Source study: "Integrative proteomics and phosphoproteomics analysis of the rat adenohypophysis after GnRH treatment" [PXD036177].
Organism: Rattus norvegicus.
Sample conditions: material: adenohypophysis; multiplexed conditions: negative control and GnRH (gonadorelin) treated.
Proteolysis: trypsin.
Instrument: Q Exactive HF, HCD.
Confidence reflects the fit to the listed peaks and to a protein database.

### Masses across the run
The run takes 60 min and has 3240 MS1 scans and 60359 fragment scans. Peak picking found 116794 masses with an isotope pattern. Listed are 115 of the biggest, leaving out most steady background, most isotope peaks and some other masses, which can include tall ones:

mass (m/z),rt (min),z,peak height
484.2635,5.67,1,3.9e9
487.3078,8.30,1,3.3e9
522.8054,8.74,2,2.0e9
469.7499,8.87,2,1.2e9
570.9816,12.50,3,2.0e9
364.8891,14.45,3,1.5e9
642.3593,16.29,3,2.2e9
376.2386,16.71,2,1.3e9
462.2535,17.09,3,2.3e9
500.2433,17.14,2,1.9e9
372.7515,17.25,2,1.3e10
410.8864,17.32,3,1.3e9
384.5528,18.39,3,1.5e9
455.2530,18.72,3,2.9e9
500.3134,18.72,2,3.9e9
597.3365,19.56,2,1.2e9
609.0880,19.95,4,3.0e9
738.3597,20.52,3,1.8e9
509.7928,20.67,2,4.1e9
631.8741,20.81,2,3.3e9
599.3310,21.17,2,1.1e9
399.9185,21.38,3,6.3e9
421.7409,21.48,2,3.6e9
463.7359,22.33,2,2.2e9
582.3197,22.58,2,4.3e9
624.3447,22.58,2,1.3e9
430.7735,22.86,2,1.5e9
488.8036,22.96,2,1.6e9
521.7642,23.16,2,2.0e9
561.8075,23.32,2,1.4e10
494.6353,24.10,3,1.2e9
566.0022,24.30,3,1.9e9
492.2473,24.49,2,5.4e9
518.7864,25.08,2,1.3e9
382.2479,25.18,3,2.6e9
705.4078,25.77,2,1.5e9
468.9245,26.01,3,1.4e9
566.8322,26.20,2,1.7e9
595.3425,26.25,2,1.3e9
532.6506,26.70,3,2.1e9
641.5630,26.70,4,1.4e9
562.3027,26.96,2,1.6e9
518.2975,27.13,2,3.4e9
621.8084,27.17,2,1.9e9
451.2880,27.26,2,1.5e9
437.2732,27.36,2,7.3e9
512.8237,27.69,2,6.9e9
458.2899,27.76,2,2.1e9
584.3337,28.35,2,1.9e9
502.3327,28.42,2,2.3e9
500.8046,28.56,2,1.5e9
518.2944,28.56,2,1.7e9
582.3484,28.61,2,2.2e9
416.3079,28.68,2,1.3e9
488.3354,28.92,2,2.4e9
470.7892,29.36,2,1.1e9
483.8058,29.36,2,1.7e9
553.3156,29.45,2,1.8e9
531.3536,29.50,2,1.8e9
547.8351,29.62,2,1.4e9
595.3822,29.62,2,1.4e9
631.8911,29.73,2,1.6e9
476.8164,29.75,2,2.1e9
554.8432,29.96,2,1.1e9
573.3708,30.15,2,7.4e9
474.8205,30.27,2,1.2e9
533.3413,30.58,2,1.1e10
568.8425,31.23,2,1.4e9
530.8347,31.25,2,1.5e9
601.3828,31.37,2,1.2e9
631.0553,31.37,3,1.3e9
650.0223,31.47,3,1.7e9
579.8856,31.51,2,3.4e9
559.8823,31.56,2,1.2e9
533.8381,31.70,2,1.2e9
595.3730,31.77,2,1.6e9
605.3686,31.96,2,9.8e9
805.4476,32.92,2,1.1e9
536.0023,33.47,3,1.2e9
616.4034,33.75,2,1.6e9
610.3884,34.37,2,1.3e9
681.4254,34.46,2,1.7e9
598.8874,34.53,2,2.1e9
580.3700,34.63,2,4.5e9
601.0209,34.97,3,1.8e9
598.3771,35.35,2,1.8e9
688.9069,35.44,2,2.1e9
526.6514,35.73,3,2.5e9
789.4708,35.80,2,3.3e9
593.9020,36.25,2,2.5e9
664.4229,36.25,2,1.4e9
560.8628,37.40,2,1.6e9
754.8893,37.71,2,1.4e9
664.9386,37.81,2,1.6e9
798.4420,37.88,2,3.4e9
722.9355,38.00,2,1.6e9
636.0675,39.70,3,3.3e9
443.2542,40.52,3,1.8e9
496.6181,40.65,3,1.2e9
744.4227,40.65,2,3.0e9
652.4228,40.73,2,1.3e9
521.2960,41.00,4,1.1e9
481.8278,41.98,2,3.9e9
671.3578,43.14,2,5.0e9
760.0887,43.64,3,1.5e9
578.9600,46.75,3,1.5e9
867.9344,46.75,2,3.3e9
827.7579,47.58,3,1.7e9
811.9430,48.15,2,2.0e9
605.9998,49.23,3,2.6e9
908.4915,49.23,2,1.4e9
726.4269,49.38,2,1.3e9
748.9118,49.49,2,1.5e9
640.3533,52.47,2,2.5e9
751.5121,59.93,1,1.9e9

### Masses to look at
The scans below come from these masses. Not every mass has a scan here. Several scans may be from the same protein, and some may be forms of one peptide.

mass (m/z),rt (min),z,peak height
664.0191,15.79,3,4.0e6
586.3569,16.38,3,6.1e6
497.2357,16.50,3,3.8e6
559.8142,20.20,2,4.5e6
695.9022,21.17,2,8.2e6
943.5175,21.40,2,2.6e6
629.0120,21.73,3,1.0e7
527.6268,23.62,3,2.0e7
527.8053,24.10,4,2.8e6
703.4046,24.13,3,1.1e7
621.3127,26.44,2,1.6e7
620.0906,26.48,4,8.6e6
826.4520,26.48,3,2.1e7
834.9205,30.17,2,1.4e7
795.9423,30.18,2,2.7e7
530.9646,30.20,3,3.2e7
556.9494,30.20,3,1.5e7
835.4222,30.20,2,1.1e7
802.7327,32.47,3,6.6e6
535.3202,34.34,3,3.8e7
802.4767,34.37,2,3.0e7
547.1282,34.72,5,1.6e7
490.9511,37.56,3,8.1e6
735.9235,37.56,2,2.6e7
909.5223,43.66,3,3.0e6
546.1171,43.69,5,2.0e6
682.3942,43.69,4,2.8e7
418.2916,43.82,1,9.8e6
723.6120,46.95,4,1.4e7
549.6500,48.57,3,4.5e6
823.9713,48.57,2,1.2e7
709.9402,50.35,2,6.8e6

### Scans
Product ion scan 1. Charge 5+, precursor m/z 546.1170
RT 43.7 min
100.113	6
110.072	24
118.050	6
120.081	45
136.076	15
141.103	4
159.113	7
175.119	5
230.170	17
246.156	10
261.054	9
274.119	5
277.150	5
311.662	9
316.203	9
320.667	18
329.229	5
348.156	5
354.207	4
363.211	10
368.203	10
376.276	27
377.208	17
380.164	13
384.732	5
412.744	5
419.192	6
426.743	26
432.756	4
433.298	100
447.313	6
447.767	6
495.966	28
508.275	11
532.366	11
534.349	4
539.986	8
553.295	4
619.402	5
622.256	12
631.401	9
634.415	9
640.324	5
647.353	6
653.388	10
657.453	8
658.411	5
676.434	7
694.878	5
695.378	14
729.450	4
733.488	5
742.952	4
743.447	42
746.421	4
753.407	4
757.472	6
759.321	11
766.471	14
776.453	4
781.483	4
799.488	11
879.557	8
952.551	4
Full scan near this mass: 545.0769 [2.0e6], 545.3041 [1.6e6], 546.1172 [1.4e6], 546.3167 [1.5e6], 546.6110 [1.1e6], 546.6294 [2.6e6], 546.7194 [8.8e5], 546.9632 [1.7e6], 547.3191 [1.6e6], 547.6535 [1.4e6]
Proposed sequence: [+229.1629]-GEHSIVYLK[+229.1629]PSYAFGSVGK[+229.1629] [99%]
Source protein: Peptidyl-prolyl cis-trans isomerase FKBP4 (Fkbp4, Q9QVC8)
Fragment matches: 110.072 Imm-H; 120.081 Imm-F; 136.076 Imm-Y; 230.170 intact tag; 277.150 b3++; 311.662 b4-H2O++; 320.667 b4++; 348.156 PSY internal; 368.203 b5-H2O++; 376.276 y1; 377.208 b5++; 419.192 PSYA internal; 426.743 b6++; 433.298 y2; 447.767 y7++; 495.966 b9+++; 508.275 b7++; 532.366 y3; 553.295 b3; 619.402 y4; 634.415 YLK[+229.1629] internal; 640.324 b4; 658.411 y5-H2O; 743.447 b9++; 753.407 b5
Likely interfering peptide: [+229.1629]-YLFLIHC[+57.0215]EGTR/3 at m/z 546.63, with 175.119 y1; 653.388 b3; 759.321 y6; 766.471 b4; 879.557 b5

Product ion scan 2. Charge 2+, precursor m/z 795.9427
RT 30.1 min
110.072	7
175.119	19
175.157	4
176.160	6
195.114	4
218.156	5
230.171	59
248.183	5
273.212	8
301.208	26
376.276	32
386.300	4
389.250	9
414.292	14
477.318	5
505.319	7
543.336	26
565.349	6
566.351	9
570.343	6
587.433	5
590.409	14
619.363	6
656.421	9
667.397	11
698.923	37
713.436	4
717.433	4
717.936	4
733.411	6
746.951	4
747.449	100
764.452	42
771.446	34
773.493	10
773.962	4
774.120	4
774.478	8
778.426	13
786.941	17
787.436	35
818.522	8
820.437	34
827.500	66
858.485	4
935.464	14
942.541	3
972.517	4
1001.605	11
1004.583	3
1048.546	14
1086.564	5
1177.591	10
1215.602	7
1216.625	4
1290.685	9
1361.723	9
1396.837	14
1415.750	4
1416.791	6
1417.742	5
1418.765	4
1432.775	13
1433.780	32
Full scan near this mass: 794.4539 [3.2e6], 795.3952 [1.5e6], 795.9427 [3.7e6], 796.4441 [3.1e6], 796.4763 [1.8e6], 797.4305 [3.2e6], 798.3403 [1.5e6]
Proposed sequence: [+229.1629]-ALELDSNNEK[+229.1629] [99%]
Source protein: Peptidyl-prolyl cis-trans isomerase FKBP4 (Fkbp4, Q9QVC8)
Fragment matches: 230.171 intact tag; 273.212 a1; 301.208 b1; 376.276 y1; 386.300 a2; 414.292 b2; 505.319 y2; 543.336 b3; 619.363 y3; 656.421 b4; 733.411 y4; 771.446 b5; 786.941 precursor-H2O++; 787.436 precursor-NH3++; 820.437 y5; 858.485 b6; 935.464 y6; 972.517 b7; 1048.546 y7; 1086.564 b8; 1177.591 y8; 1215.602 b9; 1290.685 y9

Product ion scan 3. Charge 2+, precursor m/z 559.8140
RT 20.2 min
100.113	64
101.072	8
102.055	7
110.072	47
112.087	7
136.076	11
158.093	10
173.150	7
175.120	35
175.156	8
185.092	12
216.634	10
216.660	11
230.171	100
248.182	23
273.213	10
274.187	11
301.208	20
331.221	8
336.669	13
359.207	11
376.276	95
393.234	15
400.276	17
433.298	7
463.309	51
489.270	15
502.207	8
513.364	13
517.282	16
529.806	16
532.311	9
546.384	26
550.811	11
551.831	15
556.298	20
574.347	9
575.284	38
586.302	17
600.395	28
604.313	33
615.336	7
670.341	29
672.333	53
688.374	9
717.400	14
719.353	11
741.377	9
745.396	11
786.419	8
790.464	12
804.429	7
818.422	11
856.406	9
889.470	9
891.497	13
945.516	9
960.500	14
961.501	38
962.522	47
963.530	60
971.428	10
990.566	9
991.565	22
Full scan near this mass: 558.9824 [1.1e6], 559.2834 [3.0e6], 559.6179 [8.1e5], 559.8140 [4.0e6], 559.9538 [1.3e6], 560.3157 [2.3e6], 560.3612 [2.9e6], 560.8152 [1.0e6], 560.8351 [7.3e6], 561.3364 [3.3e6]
Proposed sequence: [+229.1629]-AVISPC[+57.0215]SR [70%]
Source protein: Transducin beta-like protein 2 (Tbl2, A6J0E6), if the peptide is right
Fragment matches: 112.087 Imm-R-NH3; 158.093 y1-NH3; 175.120 y1; 230.171 intact tag; 273.213 a1; 301.208 b1; 400.276 b2; 502.207 y4-NH3; 513.364 b3; 550.811 precursor-H2O++; 600.395 b4; 719.353 y6; 818.422 y7

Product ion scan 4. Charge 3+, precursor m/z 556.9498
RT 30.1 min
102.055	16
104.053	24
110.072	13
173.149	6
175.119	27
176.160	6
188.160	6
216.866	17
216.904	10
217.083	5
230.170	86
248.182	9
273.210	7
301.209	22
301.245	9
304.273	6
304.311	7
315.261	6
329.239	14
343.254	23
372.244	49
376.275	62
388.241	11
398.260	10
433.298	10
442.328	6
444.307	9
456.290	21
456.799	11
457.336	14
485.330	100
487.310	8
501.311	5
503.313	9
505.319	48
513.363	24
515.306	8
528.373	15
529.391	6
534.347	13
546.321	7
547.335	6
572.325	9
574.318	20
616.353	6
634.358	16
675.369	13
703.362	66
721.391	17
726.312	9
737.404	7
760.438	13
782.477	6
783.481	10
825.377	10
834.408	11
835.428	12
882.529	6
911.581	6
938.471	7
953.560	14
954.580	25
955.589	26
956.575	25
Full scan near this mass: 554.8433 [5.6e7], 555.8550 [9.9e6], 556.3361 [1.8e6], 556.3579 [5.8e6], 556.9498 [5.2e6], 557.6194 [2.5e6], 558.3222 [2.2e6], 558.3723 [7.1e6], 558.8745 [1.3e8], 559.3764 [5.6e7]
Proposed sequence: [+229.1629]-ASWEMNSEEK[+229.1629] [99%]
Source protein: Peptidyl-prolyl cis-trans isomerase FKBP4 (Fkbp4, Q9QVC8)
Fragment matches: 102.055 Imm-E; 104.053 Imm-M; 230.170 intact tag; 273.210 a1; 301.209 b1; 376.275 y1; 388.241 b2; 487.310 y2-H2O; 505.319 y2; 546.321 a3; 574.318 b3; 616.353 y3-H2O; 634.358 y3; 675.369 a4; 703.362 b4; 721.391 y4; 834.408 b5; 835.428 y5

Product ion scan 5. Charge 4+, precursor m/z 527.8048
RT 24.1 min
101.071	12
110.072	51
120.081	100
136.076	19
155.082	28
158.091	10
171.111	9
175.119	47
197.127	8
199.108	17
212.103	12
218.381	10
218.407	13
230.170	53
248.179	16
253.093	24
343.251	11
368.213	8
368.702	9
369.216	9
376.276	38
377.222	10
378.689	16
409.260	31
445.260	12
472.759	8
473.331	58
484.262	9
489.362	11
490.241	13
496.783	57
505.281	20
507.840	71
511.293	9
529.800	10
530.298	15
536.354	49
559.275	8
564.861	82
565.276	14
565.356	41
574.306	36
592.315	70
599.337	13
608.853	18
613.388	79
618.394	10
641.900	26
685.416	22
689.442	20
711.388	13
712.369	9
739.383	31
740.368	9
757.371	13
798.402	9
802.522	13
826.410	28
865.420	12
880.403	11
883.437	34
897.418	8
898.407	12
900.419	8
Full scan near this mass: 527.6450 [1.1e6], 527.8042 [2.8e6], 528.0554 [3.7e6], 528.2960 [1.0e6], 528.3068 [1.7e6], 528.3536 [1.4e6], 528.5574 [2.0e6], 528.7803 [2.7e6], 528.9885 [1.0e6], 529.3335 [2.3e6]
Proposed sequence: [+229.1629]-SSTSFSGPGGPSK[+229.1629]PK[+229.1629] [99%]
Source protein: Tether containing UBX domain for GLUT4 (Aspscr1, A6HLH6)
Fragment matches: 120.081 Imm-F; 155.082 GP internal; 212.103 GPG internal; 230.170 intact tag; 376.276 y1; 409.260 y8+++; 473.331 y2; 505.281 b3; 507.840 y5++; 536.354 y6++; 564.861 y7++; 574.306 b4-H2O; 592.315 b4; 613.388 y8++; 641.900 y9++; 685.416 y10++; 711.388 a5; 739.383 b5; 826.410 b6; 865.420 b7-H2O; 883.437 b7

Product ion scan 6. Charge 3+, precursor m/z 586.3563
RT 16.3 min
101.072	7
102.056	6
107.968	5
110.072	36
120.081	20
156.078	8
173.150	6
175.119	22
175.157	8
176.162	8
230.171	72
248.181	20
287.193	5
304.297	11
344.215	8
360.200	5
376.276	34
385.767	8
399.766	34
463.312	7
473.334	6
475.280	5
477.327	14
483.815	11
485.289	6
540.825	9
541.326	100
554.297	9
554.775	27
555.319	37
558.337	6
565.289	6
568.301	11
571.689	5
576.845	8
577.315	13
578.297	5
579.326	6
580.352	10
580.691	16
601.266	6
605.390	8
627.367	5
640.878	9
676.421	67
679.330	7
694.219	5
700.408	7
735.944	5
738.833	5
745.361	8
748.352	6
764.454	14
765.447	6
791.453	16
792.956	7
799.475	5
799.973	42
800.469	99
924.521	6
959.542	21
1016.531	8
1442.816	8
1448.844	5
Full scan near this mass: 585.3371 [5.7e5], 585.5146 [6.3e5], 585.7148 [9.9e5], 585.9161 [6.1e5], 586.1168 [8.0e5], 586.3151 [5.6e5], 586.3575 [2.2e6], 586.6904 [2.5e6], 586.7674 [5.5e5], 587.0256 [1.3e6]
Proposed sequence: [+229.1629]-GGPK[+229.1629]PADAQTK[+229.1629] [99%]
Source protein: Tether containing UBX domain for GLUT4 (Aspscr1, A6HLH6)
Fragment matches: 101.072 Imm-Q; 230.171 intact tag; 287.193 b1; 344.215 b2; 376.276 y1; 399.766 b4++; 477.327 y2; 483.815 b6++; 541.326 b7++; 576.845 b8++; 580.352 precursor-H2O+++; 580.691 precursor-NH3+++; 605.390 y3; 640.878 b9++; 676.421 y4; 735.944 y10++; 791.453 y5; 959.542 y7

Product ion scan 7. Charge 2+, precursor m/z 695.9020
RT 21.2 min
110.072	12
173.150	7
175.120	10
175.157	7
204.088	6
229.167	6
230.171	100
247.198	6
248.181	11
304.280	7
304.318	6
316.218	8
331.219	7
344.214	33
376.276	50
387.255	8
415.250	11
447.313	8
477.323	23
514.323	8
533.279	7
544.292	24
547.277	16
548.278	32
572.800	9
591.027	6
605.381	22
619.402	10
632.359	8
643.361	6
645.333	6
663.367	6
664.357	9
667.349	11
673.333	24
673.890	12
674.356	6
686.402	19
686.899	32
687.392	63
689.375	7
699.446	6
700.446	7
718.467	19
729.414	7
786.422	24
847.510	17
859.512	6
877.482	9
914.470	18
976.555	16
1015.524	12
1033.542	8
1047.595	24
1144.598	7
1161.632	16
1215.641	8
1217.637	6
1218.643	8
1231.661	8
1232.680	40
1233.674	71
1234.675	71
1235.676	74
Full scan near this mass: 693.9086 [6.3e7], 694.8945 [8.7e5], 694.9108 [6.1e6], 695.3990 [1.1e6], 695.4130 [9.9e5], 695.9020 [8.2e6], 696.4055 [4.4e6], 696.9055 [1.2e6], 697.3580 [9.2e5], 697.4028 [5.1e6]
Proposed sequence: [+229.1629]-NAEELQTK[+229.1629] [99%]
Source protein: Apolipoprotein A-IV (Apoa4, P02651)
Fragment matches: 230.171 intact tag; 316.218 a1; 344.214 b1; 376.276 y1; 387.255 a2; 415.250 b2; 477.323 y2; 544.292 b3; 605.381 y3; 673.333 b4; 686.899 precursor-H2O++; 687.392 precursor-NH3++; 718.467 y4; 786.422 b5; 847.510 y5; 914.470 b6; 976.555 y6; 1015.524 b7; 1047.595 y7

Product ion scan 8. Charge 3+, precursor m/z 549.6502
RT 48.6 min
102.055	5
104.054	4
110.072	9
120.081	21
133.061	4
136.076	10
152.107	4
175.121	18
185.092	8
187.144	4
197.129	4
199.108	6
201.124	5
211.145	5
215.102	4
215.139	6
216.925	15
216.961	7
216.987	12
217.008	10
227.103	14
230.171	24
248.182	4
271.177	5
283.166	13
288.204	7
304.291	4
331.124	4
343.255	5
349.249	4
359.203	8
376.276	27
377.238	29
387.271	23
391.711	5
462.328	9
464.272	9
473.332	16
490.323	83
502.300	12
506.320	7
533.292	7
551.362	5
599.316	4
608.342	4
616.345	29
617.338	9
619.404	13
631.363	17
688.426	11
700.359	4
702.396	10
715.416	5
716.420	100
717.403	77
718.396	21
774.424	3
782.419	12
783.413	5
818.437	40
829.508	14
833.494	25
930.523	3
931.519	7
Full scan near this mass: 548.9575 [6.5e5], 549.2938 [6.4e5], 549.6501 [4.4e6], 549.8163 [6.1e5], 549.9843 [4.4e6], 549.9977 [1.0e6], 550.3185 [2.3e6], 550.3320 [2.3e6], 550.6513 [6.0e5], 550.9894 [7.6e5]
Proposed sequence: [+229.1629]-FIPEITTNDVLR [99%]
Source protein: L-2-hydroxyglutarate dehydrogenase, mitochondrial (L2hgdh, D3ZVS2)
Fragment matches: 102.055 Imm-E; 120.081 Imm-F; 175.121 y1; 187.144 IT-CO internal; 197.129 IT-H2O internal; 199.108 PE-CO internal; 211.145 IP internal; 215.102 DV internal; 215.139 IT internal; 227.103 PE internal; 230.171 intact tag; 271.177 y2-NH3; 288.204 y2; 331.124 TND internal; 349.249 a1; 359.203 y6++; 377.238 b1; 387.271 y3; 462.328 a2; 490.323 b2; 502.300 y4; 599.316 y5-NH3; 616.345 y5; 688.426 a4; 700.359 y6-NH3; 716.420 b4; 717.403 y6; 818.437 y7; 829.508 b5; 931.519 y8

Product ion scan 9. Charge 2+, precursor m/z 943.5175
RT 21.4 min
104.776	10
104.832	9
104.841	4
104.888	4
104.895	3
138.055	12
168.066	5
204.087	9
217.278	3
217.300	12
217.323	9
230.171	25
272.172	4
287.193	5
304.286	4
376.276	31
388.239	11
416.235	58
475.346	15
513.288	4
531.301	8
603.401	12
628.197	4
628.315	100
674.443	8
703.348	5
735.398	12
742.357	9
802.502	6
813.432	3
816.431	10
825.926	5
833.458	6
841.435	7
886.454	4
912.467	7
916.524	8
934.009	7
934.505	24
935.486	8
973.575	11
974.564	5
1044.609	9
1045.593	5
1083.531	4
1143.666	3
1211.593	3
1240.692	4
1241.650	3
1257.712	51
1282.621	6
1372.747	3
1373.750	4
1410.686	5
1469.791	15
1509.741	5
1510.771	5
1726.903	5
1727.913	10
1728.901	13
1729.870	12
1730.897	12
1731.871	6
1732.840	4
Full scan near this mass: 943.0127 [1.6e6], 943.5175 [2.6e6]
Proposed sequence: [+229.1629]-GEPN[+0.9840]NVAGNQAQVK[+229.1629] via the M+1 peak [90%]
Source protein: Peptidyl-prolyl cis-trans isomerase FKBP4 (Fkbp4, Q9QVC8)
Fragment matches: 230.171 intact tag; 287.193 b1; 376.276 y1; 388.239 a2; 416.235 b2; 475.346 y2; 513.288 b3; 603.401 y3; 628.315 b4; 674.443 y4; 735.398 y12++; 742.357 b5; 802.502 y5; 813.432 a6; 841.435 b6; 912.467 b7; 934.009 precursor-H2O++; 934.505 precursor-NH3++; 973.575 y7; 1044.609 y8; 1083.531 b9; 1143.666 y9; 1211.593 b10; 1240.692 y10-NH3; 1257.712 y10; 1282.621 b11; 1372.747 y11; 1373.750 y11 isotope; 1410.686 b12; 1469.791 y12; 1509.741 b13

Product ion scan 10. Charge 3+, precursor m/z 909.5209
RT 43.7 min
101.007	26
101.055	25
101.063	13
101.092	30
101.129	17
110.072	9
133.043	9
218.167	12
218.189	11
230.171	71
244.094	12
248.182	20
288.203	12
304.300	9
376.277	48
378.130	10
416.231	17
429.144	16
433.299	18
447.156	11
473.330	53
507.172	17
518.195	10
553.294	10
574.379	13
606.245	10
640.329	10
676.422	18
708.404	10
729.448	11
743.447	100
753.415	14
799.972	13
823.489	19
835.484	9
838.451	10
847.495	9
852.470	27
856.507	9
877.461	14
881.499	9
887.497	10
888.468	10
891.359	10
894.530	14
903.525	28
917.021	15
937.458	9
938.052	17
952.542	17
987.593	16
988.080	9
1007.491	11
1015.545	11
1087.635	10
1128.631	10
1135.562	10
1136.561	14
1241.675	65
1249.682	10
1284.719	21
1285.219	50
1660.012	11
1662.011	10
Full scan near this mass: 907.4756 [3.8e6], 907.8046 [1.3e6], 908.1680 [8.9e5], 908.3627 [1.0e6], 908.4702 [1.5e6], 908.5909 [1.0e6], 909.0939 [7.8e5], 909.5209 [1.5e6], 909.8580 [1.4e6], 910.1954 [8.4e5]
The same neutral mass as scan 1, at another charge and at about the same time. Shared peaks include that scan's b3, b4, b5, b9++, y1 and y2.
Proposed sequence: [+229.1629]-GEHSIVYLK[+229.1629]PSYAFGSVGK[+229.1629] [99%]
Source protein: Peptidyl-prolyl cis-trans isomerase FKBP4 (Fkbp4, Q9QVC8)
Fragment matches: 110.072 Imm-H; 230.171 intact tag; 376.277 y1; 416.231 b2; 433.299 y2; 553.294 b3; 640.329 b4; 676.422 y5; 743.447 b9++; 753.415 b5; 799.972 y11++; 823.489 y6; 835.484 b11++; 852.470 b6; 856.507 y12++; 894.530 y7; 903.525 precursor-H2O+++; 917.021 b12++; 938.052 y13++; 952.542 b13++; 1015.545 b7; 1087.635 y16++; 1128.631 b8; 1241.675 y10

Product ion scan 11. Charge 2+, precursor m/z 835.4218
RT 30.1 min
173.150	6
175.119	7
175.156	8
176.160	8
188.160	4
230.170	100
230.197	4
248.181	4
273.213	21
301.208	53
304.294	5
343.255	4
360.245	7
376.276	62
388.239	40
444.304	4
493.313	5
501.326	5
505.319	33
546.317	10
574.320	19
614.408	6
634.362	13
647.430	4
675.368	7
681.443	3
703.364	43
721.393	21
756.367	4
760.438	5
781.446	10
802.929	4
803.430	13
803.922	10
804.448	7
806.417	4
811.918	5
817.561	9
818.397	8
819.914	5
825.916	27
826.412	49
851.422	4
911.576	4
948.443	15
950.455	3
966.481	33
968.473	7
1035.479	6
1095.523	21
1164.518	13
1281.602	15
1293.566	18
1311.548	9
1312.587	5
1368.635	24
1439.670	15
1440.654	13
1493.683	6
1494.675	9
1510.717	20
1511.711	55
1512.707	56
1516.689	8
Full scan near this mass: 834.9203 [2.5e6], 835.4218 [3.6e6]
Proposed sequence: [+229.1629]-ASWEMNSEEK[+229.1629] via the M+1 peak [99%]
Source protein: Peptidyl-prolyl cis-trans isomerase FKBP4 (Fkbp4, Q9QVC8)
Fragment matches: 230.170 intact tag; 273.213 a1; 301.208 b1; 360.245 a2; 376.276 y1; 388.239 b2; 505.319 y2; 574.320 b3; 634.362 y3; 675.368 a4; 703.364 b4; 721.393 y4; 825.916 precursor-H2O++; 826.412 precursor-NH3++; 948.443 b6; 966.481 y6; 1035.479 b7; 1095.523 y7; 1164.518 b8; 1281.602 y8; 1293.566 b9; 1368.635 y9

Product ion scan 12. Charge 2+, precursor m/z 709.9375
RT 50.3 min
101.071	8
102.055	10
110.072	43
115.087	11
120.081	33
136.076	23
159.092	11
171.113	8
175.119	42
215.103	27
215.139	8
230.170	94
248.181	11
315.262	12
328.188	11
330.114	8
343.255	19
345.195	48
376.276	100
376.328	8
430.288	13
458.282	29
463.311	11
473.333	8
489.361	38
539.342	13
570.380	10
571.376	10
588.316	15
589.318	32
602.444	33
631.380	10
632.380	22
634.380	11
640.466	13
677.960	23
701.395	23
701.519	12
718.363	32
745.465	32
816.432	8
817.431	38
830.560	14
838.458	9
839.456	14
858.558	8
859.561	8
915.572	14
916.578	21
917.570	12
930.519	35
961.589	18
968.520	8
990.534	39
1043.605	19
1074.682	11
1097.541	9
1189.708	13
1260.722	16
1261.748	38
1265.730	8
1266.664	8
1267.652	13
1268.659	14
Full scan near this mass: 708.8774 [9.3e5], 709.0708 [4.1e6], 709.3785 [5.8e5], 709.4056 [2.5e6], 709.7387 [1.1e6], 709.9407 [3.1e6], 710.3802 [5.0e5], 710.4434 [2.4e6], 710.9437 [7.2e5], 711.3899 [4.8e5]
Proposed sequence: [+229.1629]-DIMEVILK[+229.1629] [99%]
Source protein: L-2-hydroxyglutarate dehydrogenase, mitochondrial (L2hgdh, D3ZVS2)
Fragment matches: 102.055 Imm-E; 230.170 intact tag; 345.195 b1; 376.276 y1; 430.288 a2; 458.282 b2; 489.361 y2; 589.318 b3; 602.444 y3; 701.519 y4; 718.363 b4; 817.431 b5; 830.560 y5; 930.519 b6; 961.589 y6; 1043.605 b7; 1074.682 y7
Likely interfering peptide: [+229.1629]-ISTTLIGLEEHLNALDR/3 at m/z 708.74, with 175.119 y1; 632.380 b4; 701.395 y6; 745.465 b5; 838.458 y7; 915.572 b7

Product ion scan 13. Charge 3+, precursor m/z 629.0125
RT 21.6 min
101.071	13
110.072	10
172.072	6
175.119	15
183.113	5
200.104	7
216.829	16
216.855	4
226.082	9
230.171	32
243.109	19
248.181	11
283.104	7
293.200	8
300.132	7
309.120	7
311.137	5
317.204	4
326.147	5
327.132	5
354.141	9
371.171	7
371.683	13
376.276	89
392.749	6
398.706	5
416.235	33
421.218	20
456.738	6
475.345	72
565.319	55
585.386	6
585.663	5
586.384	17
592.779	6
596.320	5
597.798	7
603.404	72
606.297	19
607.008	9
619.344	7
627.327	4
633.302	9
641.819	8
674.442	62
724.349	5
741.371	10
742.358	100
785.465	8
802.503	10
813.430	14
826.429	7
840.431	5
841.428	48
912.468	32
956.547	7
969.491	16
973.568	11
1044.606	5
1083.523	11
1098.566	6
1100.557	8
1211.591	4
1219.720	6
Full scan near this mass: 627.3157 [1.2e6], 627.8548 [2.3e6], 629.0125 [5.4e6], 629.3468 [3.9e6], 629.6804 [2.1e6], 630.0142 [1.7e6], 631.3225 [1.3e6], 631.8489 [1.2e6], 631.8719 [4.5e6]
Proposed sequence: [+229.1629]-GEPNN[+0.9840]VAGNQAQVK[+229.1629] [90%]; else [+229.1629]-GEPN[+0.9840]NVAGNQAQVK[+229.1629] [5%]
Source protein: Peptidyl-prolyl cis-trans isomerase FKBP4 (Fkbp4, Q9QVC8)
Fragment matches for the leading candidate: 101.071 Imm-Q; 172.072 GN internal; 200.104 QA internal; 230.171 intact tag; 243.109 NQ internal; 300.132 GNQ internal; 327.132 PNN[+0.9840] internal; 371.171 AGNQ internal; 376.276 y1; 416.235 b2; 475.345 y2; 586.384 y3-NH3; 603.404 y3; 627.327 b4; 674.442 y4; 724.349 b5-H2O; 742.358 b5; 785.465 y5-NH3; 802.503 y5; 813.430 a6; 841.428 b6; 912.468 b7; 956.547 y7-NH3; 969.491 b8; 973.568 y7; 1044.606 y8; 1083.523 b9; 1211.591 b10

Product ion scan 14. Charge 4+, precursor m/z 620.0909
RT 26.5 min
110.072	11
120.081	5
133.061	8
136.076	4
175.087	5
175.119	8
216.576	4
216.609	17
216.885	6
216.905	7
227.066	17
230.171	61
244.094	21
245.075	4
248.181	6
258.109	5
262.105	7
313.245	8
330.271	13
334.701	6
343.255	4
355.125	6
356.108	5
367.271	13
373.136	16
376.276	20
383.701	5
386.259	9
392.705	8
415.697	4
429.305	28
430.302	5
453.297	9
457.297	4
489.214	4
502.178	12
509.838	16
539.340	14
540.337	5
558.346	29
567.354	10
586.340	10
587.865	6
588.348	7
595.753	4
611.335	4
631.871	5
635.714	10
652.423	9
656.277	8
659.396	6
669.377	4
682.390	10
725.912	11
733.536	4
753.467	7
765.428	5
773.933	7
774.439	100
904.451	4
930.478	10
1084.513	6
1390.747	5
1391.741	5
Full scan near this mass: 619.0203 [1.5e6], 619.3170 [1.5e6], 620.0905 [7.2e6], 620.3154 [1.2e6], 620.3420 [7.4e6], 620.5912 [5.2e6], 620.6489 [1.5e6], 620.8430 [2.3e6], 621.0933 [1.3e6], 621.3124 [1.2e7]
Proposed sequence: [+42.0106]-SDQEAK[+229.1629]PSTEDLGDK[+229.1629]K[+229.1629] [99%]
Source protein: Small ubiquitin-related modifier 1 (Sumo1, Q5I0H3)
Fragment matches: 227.066 b2-H2O; 230.171 intact tag; 244.094 DQ internal; 245.075 b2; 258.109 QE internal; 355.125 b3-H2O; 356.108 b3-NH3; 367.271 y2++; 373.136 b3; 376.276 y1; 429.305 AK[+229.1629] internal; 453.297 y4++; 502.178 b4; 509.838 y5++; 558.346 y6-H2O++; 567.354 y6++; 631.871 y7++; 635.714 y11+++; 659.396 y12+++; 682.390 y8++; 725.912 y9++; 733.536 y2; 765.428 y10-H2O++; 774.439 y10++; 930.478 b6

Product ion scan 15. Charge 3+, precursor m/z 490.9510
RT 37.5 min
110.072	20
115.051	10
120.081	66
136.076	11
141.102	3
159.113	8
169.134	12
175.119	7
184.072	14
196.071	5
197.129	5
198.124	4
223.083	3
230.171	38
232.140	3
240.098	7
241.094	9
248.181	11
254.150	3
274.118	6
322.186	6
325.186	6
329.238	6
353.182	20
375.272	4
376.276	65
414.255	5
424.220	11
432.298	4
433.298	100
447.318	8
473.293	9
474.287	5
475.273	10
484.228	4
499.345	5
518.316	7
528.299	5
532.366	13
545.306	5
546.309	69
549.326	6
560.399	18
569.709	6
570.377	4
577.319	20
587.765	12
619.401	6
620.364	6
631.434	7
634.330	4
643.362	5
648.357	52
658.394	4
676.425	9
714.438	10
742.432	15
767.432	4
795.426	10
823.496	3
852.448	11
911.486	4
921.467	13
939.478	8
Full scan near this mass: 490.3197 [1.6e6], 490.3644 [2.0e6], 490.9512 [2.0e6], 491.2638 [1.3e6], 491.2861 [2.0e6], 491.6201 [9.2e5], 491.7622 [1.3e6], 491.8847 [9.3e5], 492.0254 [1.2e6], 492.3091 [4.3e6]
Against scan 10, the neutral mass is about 1255.71 Da lighter. The peaks in common include scan 10's y1, y2, y5 and y6.
Proposed sequence: [+229.1629]-PSYAFGSVGK[+229.1629] [99%]
Source protein: Peptidyl-prolyl cis-trans isomerase FKBP4 (Fkbp4, Q9QVC8)
Fragment matches: 120.081 Imm-F; 136.076 Imm-Y; 230.171 intact tag; 376.276 y1; 414.255 b2; 433.298 y2; 532.366 y3; 549.326 a3; 577.319 b3; 619.401 y4; 620.364 a4; 648.357 b4; 676.425 y5; 767.432 a5; 795.426 b5; 823.496 y6; 852.448 b6; 911.486 a7; 921.467 b7-H2O; 939.478 b7

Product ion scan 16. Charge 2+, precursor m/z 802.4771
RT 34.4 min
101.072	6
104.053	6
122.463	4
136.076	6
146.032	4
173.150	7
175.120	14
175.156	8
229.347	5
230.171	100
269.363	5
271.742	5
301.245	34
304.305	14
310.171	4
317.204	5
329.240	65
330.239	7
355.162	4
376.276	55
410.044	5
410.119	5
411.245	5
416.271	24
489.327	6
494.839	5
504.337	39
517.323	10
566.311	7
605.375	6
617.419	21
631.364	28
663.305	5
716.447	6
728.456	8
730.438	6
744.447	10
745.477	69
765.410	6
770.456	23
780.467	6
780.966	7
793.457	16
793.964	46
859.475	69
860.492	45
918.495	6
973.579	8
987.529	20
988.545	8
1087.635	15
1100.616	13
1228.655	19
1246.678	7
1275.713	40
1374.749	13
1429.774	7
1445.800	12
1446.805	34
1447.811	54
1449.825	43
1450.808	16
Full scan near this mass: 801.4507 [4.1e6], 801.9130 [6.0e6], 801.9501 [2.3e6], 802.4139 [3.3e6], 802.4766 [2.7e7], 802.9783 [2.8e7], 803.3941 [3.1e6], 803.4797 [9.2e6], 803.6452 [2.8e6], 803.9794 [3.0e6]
Proposed sequence: [+229.1629]-VSTNIDQLQK[+229.1629] [99%]
Source protein: Apolipoprotein A-IV (Apoa4, P02651)
Fragment matches: 101.072 Imm-Q; 230.171 intact tag; 301.245 a1; 329.240 b1; 376.276 y1; 416.271 b2; 489.327 a3; 504.337 y2; 517.323 b3; 617.419 y3; 631.364 b4; 716.447 a5; 728.456 y4-NH3; 744.447 b5; 745.477 y4; 793.964 precursor-NH3++; 859.475 b6; 973.579 y6; 987.529 b7; 1087.635 y7; 1100.616 b8; 1275.713 y9

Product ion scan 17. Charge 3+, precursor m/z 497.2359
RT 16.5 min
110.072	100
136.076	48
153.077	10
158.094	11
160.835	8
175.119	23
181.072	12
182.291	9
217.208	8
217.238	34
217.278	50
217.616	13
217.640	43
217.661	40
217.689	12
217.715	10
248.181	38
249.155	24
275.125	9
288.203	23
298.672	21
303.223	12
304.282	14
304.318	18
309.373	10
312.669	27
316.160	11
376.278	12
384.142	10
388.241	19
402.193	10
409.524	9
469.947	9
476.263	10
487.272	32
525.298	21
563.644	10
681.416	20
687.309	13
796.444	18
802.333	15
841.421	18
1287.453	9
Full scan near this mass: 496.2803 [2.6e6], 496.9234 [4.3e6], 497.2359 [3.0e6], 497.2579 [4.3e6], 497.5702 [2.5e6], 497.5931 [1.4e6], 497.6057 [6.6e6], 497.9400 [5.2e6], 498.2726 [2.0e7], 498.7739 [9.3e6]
Proposed sequence: [+229.1629]-ASHYDEYYGR [98%]
Source protein: Zinc finger (CCCH type), RNA binding motif and serine/arginine rich 2 (Zrsr2, D3ZHQ8)
Fragment matches: 110.072 Imm-H; 136.076 Imm-Y; 158.094 y1-NH3; 175.119 y1; 388.241 b2; 402.193 b5++; 525.298 b3; 687.309 y5; 802.333 y6

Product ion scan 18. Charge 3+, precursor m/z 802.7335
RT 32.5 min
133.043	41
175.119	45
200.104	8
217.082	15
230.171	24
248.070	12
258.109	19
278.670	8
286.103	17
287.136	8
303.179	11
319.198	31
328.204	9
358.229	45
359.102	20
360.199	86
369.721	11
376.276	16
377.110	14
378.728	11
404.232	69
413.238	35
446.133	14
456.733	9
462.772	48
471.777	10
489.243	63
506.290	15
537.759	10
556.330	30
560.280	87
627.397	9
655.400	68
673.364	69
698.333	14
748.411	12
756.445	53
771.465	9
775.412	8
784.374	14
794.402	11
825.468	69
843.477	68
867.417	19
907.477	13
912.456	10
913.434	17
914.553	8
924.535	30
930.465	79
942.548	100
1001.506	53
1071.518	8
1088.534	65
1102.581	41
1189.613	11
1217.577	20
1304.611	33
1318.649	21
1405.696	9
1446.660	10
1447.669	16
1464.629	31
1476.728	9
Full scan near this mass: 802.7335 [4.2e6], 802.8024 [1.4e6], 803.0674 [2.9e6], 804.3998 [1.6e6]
Proposed sequence: [+229.1629]-QPTVTSVC[+57.0215]SESAQELAEGQR [99%]
Source protein: PDZ and LIM domain protein 5 (Pdlim5, Q62920)
Fragment matches: 133.043 Imm-C(cam); 175.119 y1; 200.104 AQ internal; 217.082 SE internal; 230.171 intact tag; 248.070 C[+57.0215]S internal; 258.109 QE internal; 287.136 SAQ internal; 303.179 y2; 358.229 b1; 359.102 C[+57.0215]SE-H2O internal; 360.199 y3; 377.110 C[+57.0215]SE internal; 456.733 y8-H2O++; 489.243 y4; 556.330 b3; 560.280 y5; 655.400 b4; 673.364 y6; 756.445 b5; 825.468 b6-H2O; 843.477 b6; 912.456 y8-H2O; 913.434 y8-NH3; 914.553 a7; 924.535 b7-H2O; 930.465 y8; 942.548 b7; 1001.506 y9; 1071.518 y10-NH3; 1088.534 y10; 1102.581 b8; 1189.613 b9; 1217.577 y11; 1304.611 y12; 1318.649 b10; 1405.696 b11; 1464.629 y13; 1476.728 b12

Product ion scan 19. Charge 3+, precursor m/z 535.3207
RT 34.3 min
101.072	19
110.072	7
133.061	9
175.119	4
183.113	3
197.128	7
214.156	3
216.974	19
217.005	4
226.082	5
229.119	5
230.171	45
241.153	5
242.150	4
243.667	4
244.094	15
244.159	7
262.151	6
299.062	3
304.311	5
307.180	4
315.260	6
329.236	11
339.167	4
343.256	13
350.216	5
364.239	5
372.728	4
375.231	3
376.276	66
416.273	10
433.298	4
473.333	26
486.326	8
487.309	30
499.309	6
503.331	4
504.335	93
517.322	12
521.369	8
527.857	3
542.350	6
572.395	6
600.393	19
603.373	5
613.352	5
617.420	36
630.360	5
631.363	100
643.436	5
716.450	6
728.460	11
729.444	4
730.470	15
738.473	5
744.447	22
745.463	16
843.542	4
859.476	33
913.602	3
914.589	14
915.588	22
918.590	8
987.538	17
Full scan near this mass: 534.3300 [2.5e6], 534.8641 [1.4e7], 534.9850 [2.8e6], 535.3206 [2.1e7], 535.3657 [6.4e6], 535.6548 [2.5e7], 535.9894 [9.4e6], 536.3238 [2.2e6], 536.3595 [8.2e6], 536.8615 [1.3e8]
The same neutral mass as scan 16, in a different charge state and at about the same time. Shared peaks include that scan's b3, b4, b5, b6, b7, y1, y2 and y3.
Proposed sequence: [+229.1629]-VSTNIDQLQK[+229.1629] [99%]
Source protein: Apolipoprotein A-IV (Apoa4, P02651)
Fragment matches: 101.072 Imm-Q; 214.156 QL-CO internal; 229.119 ID internal; 230.171 intact tag; 242.150 QL internal; 244.094 DQ internal; 244.159 y2-NH3++; 329.236 b1; 376.276 y1; 416.273 b2; 486.326 y2-H2O; 487.309 y2-NH3; 499.309 b3-H2O; 504.335 y2; 517.322 b3; 600.393 y3-NH3; 613.352 b4-H2O; 617.420 y3; 631.363 b4; 716.450 a5; 728.460 y4-NH3; 744.447 b5; 859.476 b6; 987.538 b7

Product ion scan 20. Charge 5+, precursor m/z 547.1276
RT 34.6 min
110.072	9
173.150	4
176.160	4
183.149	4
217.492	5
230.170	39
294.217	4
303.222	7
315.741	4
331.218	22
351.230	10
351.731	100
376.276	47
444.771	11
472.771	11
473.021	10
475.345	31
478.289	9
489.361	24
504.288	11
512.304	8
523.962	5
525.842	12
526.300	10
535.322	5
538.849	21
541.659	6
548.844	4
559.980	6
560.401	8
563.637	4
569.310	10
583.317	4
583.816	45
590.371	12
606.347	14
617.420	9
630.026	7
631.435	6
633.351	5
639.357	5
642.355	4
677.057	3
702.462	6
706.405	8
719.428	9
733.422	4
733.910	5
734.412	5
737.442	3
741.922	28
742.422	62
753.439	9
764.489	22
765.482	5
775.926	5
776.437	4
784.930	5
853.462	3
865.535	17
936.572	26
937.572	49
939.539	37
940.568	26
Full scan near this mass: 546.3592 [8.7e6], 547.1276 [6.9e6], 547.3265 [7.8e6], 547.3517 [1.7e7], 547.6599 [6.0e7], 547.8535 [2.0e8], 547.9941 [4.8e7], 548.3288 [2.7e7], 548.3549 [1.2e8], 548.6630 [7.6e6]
Proposed sequence: [+229.1629]-EK[+229.1629]PQQHNFTHPLLAAALK[+229.1629] via the M+1 peak [99%]
Source protein: Transducin beta-like protein 2 (Tbl2, A6J0E6)
Fragment matches: 110.072 Imm-H; 230.170 intact tag; 331.218 a1; 376.276 y1; 489.361 y2; 535.322 b5++; 560.401 y3; 569.310 b10+++; 631.435 y4; 639.357 b12+++; 677.057 b13+++; 702.462 y5; 734.412 b8++; 775.926 b9-H2O++; 784.930 b9++; 853.462 b10++

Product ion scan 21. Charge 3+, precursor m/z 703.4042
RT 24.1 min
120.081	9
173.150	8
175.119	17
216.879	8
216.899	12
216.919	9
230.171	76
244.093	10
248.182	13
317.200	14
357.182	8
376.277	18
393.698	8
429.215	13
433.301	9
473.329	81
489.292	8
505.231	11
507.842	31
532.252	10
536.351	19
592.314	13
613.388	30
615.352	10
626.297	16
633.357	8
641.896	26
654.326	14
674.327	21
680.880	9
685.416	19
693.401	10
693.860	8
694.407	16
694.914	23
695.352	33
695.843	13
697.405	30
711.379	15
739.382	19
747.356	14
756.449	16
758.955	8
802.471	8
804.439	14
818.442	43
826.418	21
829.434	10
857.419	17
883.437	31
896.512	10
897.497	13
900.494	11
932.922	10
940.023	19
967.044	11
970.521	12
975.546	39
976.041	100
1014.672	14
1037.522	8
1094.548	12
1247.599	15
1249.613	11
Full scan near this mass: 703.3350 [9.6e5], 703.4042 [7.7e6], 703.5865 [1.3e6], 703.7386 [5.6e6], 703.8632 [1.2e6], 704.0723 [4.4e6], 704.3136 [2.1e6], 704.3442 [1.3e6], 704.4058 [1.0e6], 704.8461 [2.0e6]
Same neutral mass as scan 5, at another charge and at about the same time. Shared peaks include that scan's b7, y1, y2, y5++, y6++, y8++, y9++ and y10++.
Proposed sequence: [+229.1629]-SSTSFSGPGGPSK[+229.1629]PK[+229.1629] [99%]
Source protein: Tether containing UBX domain for GLUT4 (Aspscr1, A6HLH6)
Fragment matches: 120.081 Imm-F; 230.171 intact tag; 317.200 b1; 376.277 y1; 473.329 y2; 507.842 y5++; 536.351 y6++; 592.314 b4; 613.388 y8++; 641.896 y9++; 685.416 y10++; 697.405 precursor-H2O+++; 739.382 b5; 758.955 y11++; 802.471 y12++; 818.442 b13++; 826.418 b6; 883.437 b7; 896.512 y14++; 1014.672 y5; 1037.522 b9; 1094.548 b10

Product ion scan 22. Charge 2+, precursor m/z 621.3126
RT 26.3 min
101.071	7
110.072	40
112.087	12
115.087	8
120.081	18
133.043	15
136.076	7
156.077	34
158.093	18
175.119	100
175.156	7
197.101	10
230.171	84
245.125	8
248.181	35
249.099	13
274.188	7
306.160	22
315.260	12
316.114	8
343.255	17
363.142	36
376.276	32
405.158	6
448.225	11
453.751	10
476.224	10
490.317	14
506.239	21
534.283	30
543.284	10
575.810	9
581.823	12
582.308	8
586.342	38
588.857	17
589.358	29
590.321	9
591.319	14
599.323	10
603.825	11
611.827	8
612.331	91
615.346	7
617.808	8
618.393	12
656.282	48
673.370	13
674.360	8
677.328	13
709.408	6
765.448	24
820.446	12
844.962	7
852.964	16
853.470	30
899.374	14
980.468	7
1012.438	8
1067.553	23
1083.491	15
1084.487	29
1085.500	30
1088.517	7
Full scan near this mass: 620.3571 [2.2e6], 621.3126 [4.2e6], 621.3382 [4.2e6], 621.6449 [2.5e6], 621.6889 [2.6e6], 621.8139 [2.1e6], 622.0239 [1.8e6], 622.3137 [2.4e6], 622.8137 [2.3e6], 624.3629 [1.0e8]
Proposed sequence: [+229.1629]-LQDSFC[+57.0215]SR [99%]
Source protein: Tether containing UBX domain for GLUT4 (Aspscr1, A6HLH6)
Fragment matches: 101.071 Imm-Q; 112.087 Imm-R-NH3; 120.081 Imm-F; 133.043 Imm-C(cam); 158.093 y1-NH3; 175.119 y1; 230.171 intact tag; 245.125 y2-NH3; 315.260 a1; 343.255 b1; 405.158 y3-NH3; 586.342 b3; 656.282 y5; 673.370 b4; 820.446 b5; 899.374 y7; 980.468 b6

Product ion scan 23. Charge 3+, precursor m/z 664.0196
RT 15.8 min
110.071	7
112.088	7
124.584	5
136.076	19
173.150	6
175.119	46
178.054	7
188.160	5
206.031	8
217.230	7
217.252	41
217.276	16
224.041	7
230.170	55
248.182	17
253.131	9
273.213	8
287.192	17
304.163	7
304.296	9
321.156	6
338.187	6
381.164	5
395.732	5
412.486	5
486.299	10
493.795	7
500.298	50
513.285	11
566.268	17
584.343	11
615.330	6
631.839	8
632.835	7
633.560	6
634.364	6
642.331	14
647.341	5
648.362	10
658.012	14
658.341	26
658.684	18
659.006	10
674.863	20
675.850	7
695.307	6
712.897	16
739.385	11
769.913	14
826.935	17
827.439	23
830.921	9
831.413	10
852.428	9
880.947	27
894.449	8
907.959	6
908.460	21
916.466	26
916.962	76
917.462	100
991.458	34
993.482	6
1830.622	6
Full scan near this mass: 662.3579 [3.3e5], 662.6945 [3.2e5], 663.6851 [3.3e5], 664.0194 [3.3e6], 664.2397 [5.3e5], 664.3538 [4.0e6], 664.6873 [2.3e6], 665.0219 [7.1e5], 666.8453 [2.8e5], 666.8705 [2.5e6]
Proposed sequence: [+229.1629]-GPEEK[+229.1629]PAQENNYR [99%]
Source protein: Sodium-dependent phosphate transporter 2 (Slc20a2, Q63488)
Fragment matches: 112.088 Imm-R-NH3; 136.076 Imm-Y; 175.119 y1; 230.170 intact tag; 287.192 b1; 321.156 y2-NH3; 338.187 y2; 500.298 b5++; 513.285 b3; 566.268 y4; 584.343 b7++; 642.331 b4; 658.012 precursor-H2O+++; 658.341 precursor-NH3+++; 674.863 y9++; 695.307 y5; 712.897 b9++; 739.385 y10++; 769.913 b10++; 826.935 b11++; 827.439 b11++ isotope; 852.428 y12++; 908.460 b12++; 991.458 y8

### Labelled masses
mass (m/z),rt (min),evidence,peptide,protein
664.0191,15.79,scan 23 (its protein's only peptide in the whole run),[+229.1629]-GPEEK[+229.1629]PAQENNYR,Slc20a2 (rests on one peptide)
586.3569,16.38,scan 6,[+229.1629]-GGPK[+229.1629]PADAQTK[+229.1629],Aspscr1
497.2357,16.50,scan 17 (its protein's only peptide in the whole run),[+229.1629]-ASHYDEYYGR,Zrsr2 (rests on one peptide)
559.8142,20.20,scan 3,[+229.1629]-AVISPC[+57.0215]SR (uncertain),"Tbl2, if the peptide is right"
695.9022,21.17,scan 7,[+229.1629]-NAEELQTK[+229.1629],Apoa4
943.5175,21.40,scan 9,[+229.1629]-GEPN[+0.9840]NVAGNQAQVK[+229.1629] via the M+1 peak,Fkbp4
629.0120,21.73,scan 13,[+229.1629]-GEPNN[+0.9840]VAGNQAQVK[+229.1629] (site uncertain),Fkbp4
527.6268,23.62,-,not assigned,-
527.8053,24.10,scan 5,[+229.1629]-SSTSFSGPGGPSK[+229.1629]PK[+229.1629],Aspscr1
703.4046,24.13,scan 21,[+229.1629]-SSTSFSGPGGPSK[+229.1629]PK[+229.1629],Aspscr1
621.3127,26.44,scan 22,[+229.1629]-LQDSFC[+57.0215]SR,Aspscr1
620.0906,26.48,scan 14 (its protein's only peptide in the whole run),[+42.0106]-SDQEAK[+229.1629]PSTEDLGDK[+229.1629]K[+229.1629],Sumo1 (rests on one peptide)
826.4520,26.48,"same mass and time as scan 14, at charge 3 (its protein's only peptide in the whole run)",[+42.0106]-SDQEAK[+229.1629]PSTEDLGDK[+229.1629]K[+229.1629],Sumo1 (rests on one peptide)
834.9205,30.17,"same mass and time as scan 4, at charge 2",[+229.1629]-ASWEMNSEEK[+229.1629],Fkbp4
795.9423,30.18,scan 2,[+229.1629]-ALELDSNNEK[+229.1629],Fkbp4
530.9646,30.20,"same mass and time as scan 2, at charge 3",[+229.1629]-ALELDSNNEK[+229.1629],Fkbp4
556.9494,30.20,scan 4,[+229.1629]-ASWEMNSEEK[+229.1629],Fkbp4
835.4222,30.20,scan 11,[+229.1629]-ASWEMNSEEK[+229.1629] via the M+1 peak,Fkbp4
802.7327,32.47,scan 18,[+229.1629]-QPTVTSVC[+57.0215]SESAQELAEGQR,Pdlim5
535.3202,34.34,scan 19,[+229.1629]-VSTNIDQLQK[+229.1629],Apoa4
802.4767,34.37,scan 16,[+229.1629]-VSTNIDQLQK[+229.1629],Apoa4
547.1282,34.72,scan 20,[+229.1629]-EK[+229.1629]PQQHNFTHPLLAAALK[+229.1629] via the M+1 peak,Tbl2
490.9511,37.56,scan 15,[+229.1629]-PSYAFGSVGK[+229.1629],Fkbp4
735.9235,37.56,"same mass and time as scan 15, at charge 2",[+229.1629]-PSYAFGSVGK[+229.1629],Fkbp4
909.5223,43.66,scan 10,[+229.1629]-GEHSIVYLK[+229.1629]PSYAFGSVGK[+229.1629],Fkbp4
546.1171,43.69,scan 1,[+229.1629]-GEHSIVYLK[+229.1629]PSYAFGSVGK[+229.1629],Fkbp4
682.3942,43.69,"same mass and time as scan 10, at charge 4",[+229.1629]-GEHSIVYLK[+229.1629]PSYAFGSVGK[+229.1629],Fkbp4
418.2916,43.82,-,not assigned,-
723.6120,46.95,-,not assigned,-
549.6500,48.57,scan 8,[+229.1629]-FIPEITTNDVLR,L2hgdh
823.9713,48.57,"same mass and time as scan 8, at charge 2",[+229.1629]-FIPEITTNDVLR,L2hgdh
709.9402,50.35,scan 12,[+229.1629]-DIMEVILK[+229.1629],L2hgdh

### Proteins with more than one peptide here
- Scans 1, 2, 4, 9, 10, 11, 13 and 15: 5 peptides of Peptidyl-prolyl cis-trans isomerase FKBP4 (Fkbp4, Q9QVC8). These scans cover residues 214-232, 257-266, 345-354 and 442-455 of its 458 residues.
- Scans 5, 6, 21 and 22: 3 peptides of Tether containing UBX domain for GLUT4 (Aspscr1, A6HLH6). These scans cover residues 104-111, 236-246 and 285-299 of its 575 residues.
- Scans 7, 16 and 19: 2 peptides of Apolipoprotein A-IV (Apoa4, P02651). These scans cover residues 248-265 of its 391 residues.
- Scans 8 and 12: 2 peptides of L-2-hydroxyglutarate dehydrogenase, mitochondrial (L2hgdh, D3ZVS2). These scans cover residues 347-354 and 396-407 of its 471 residues.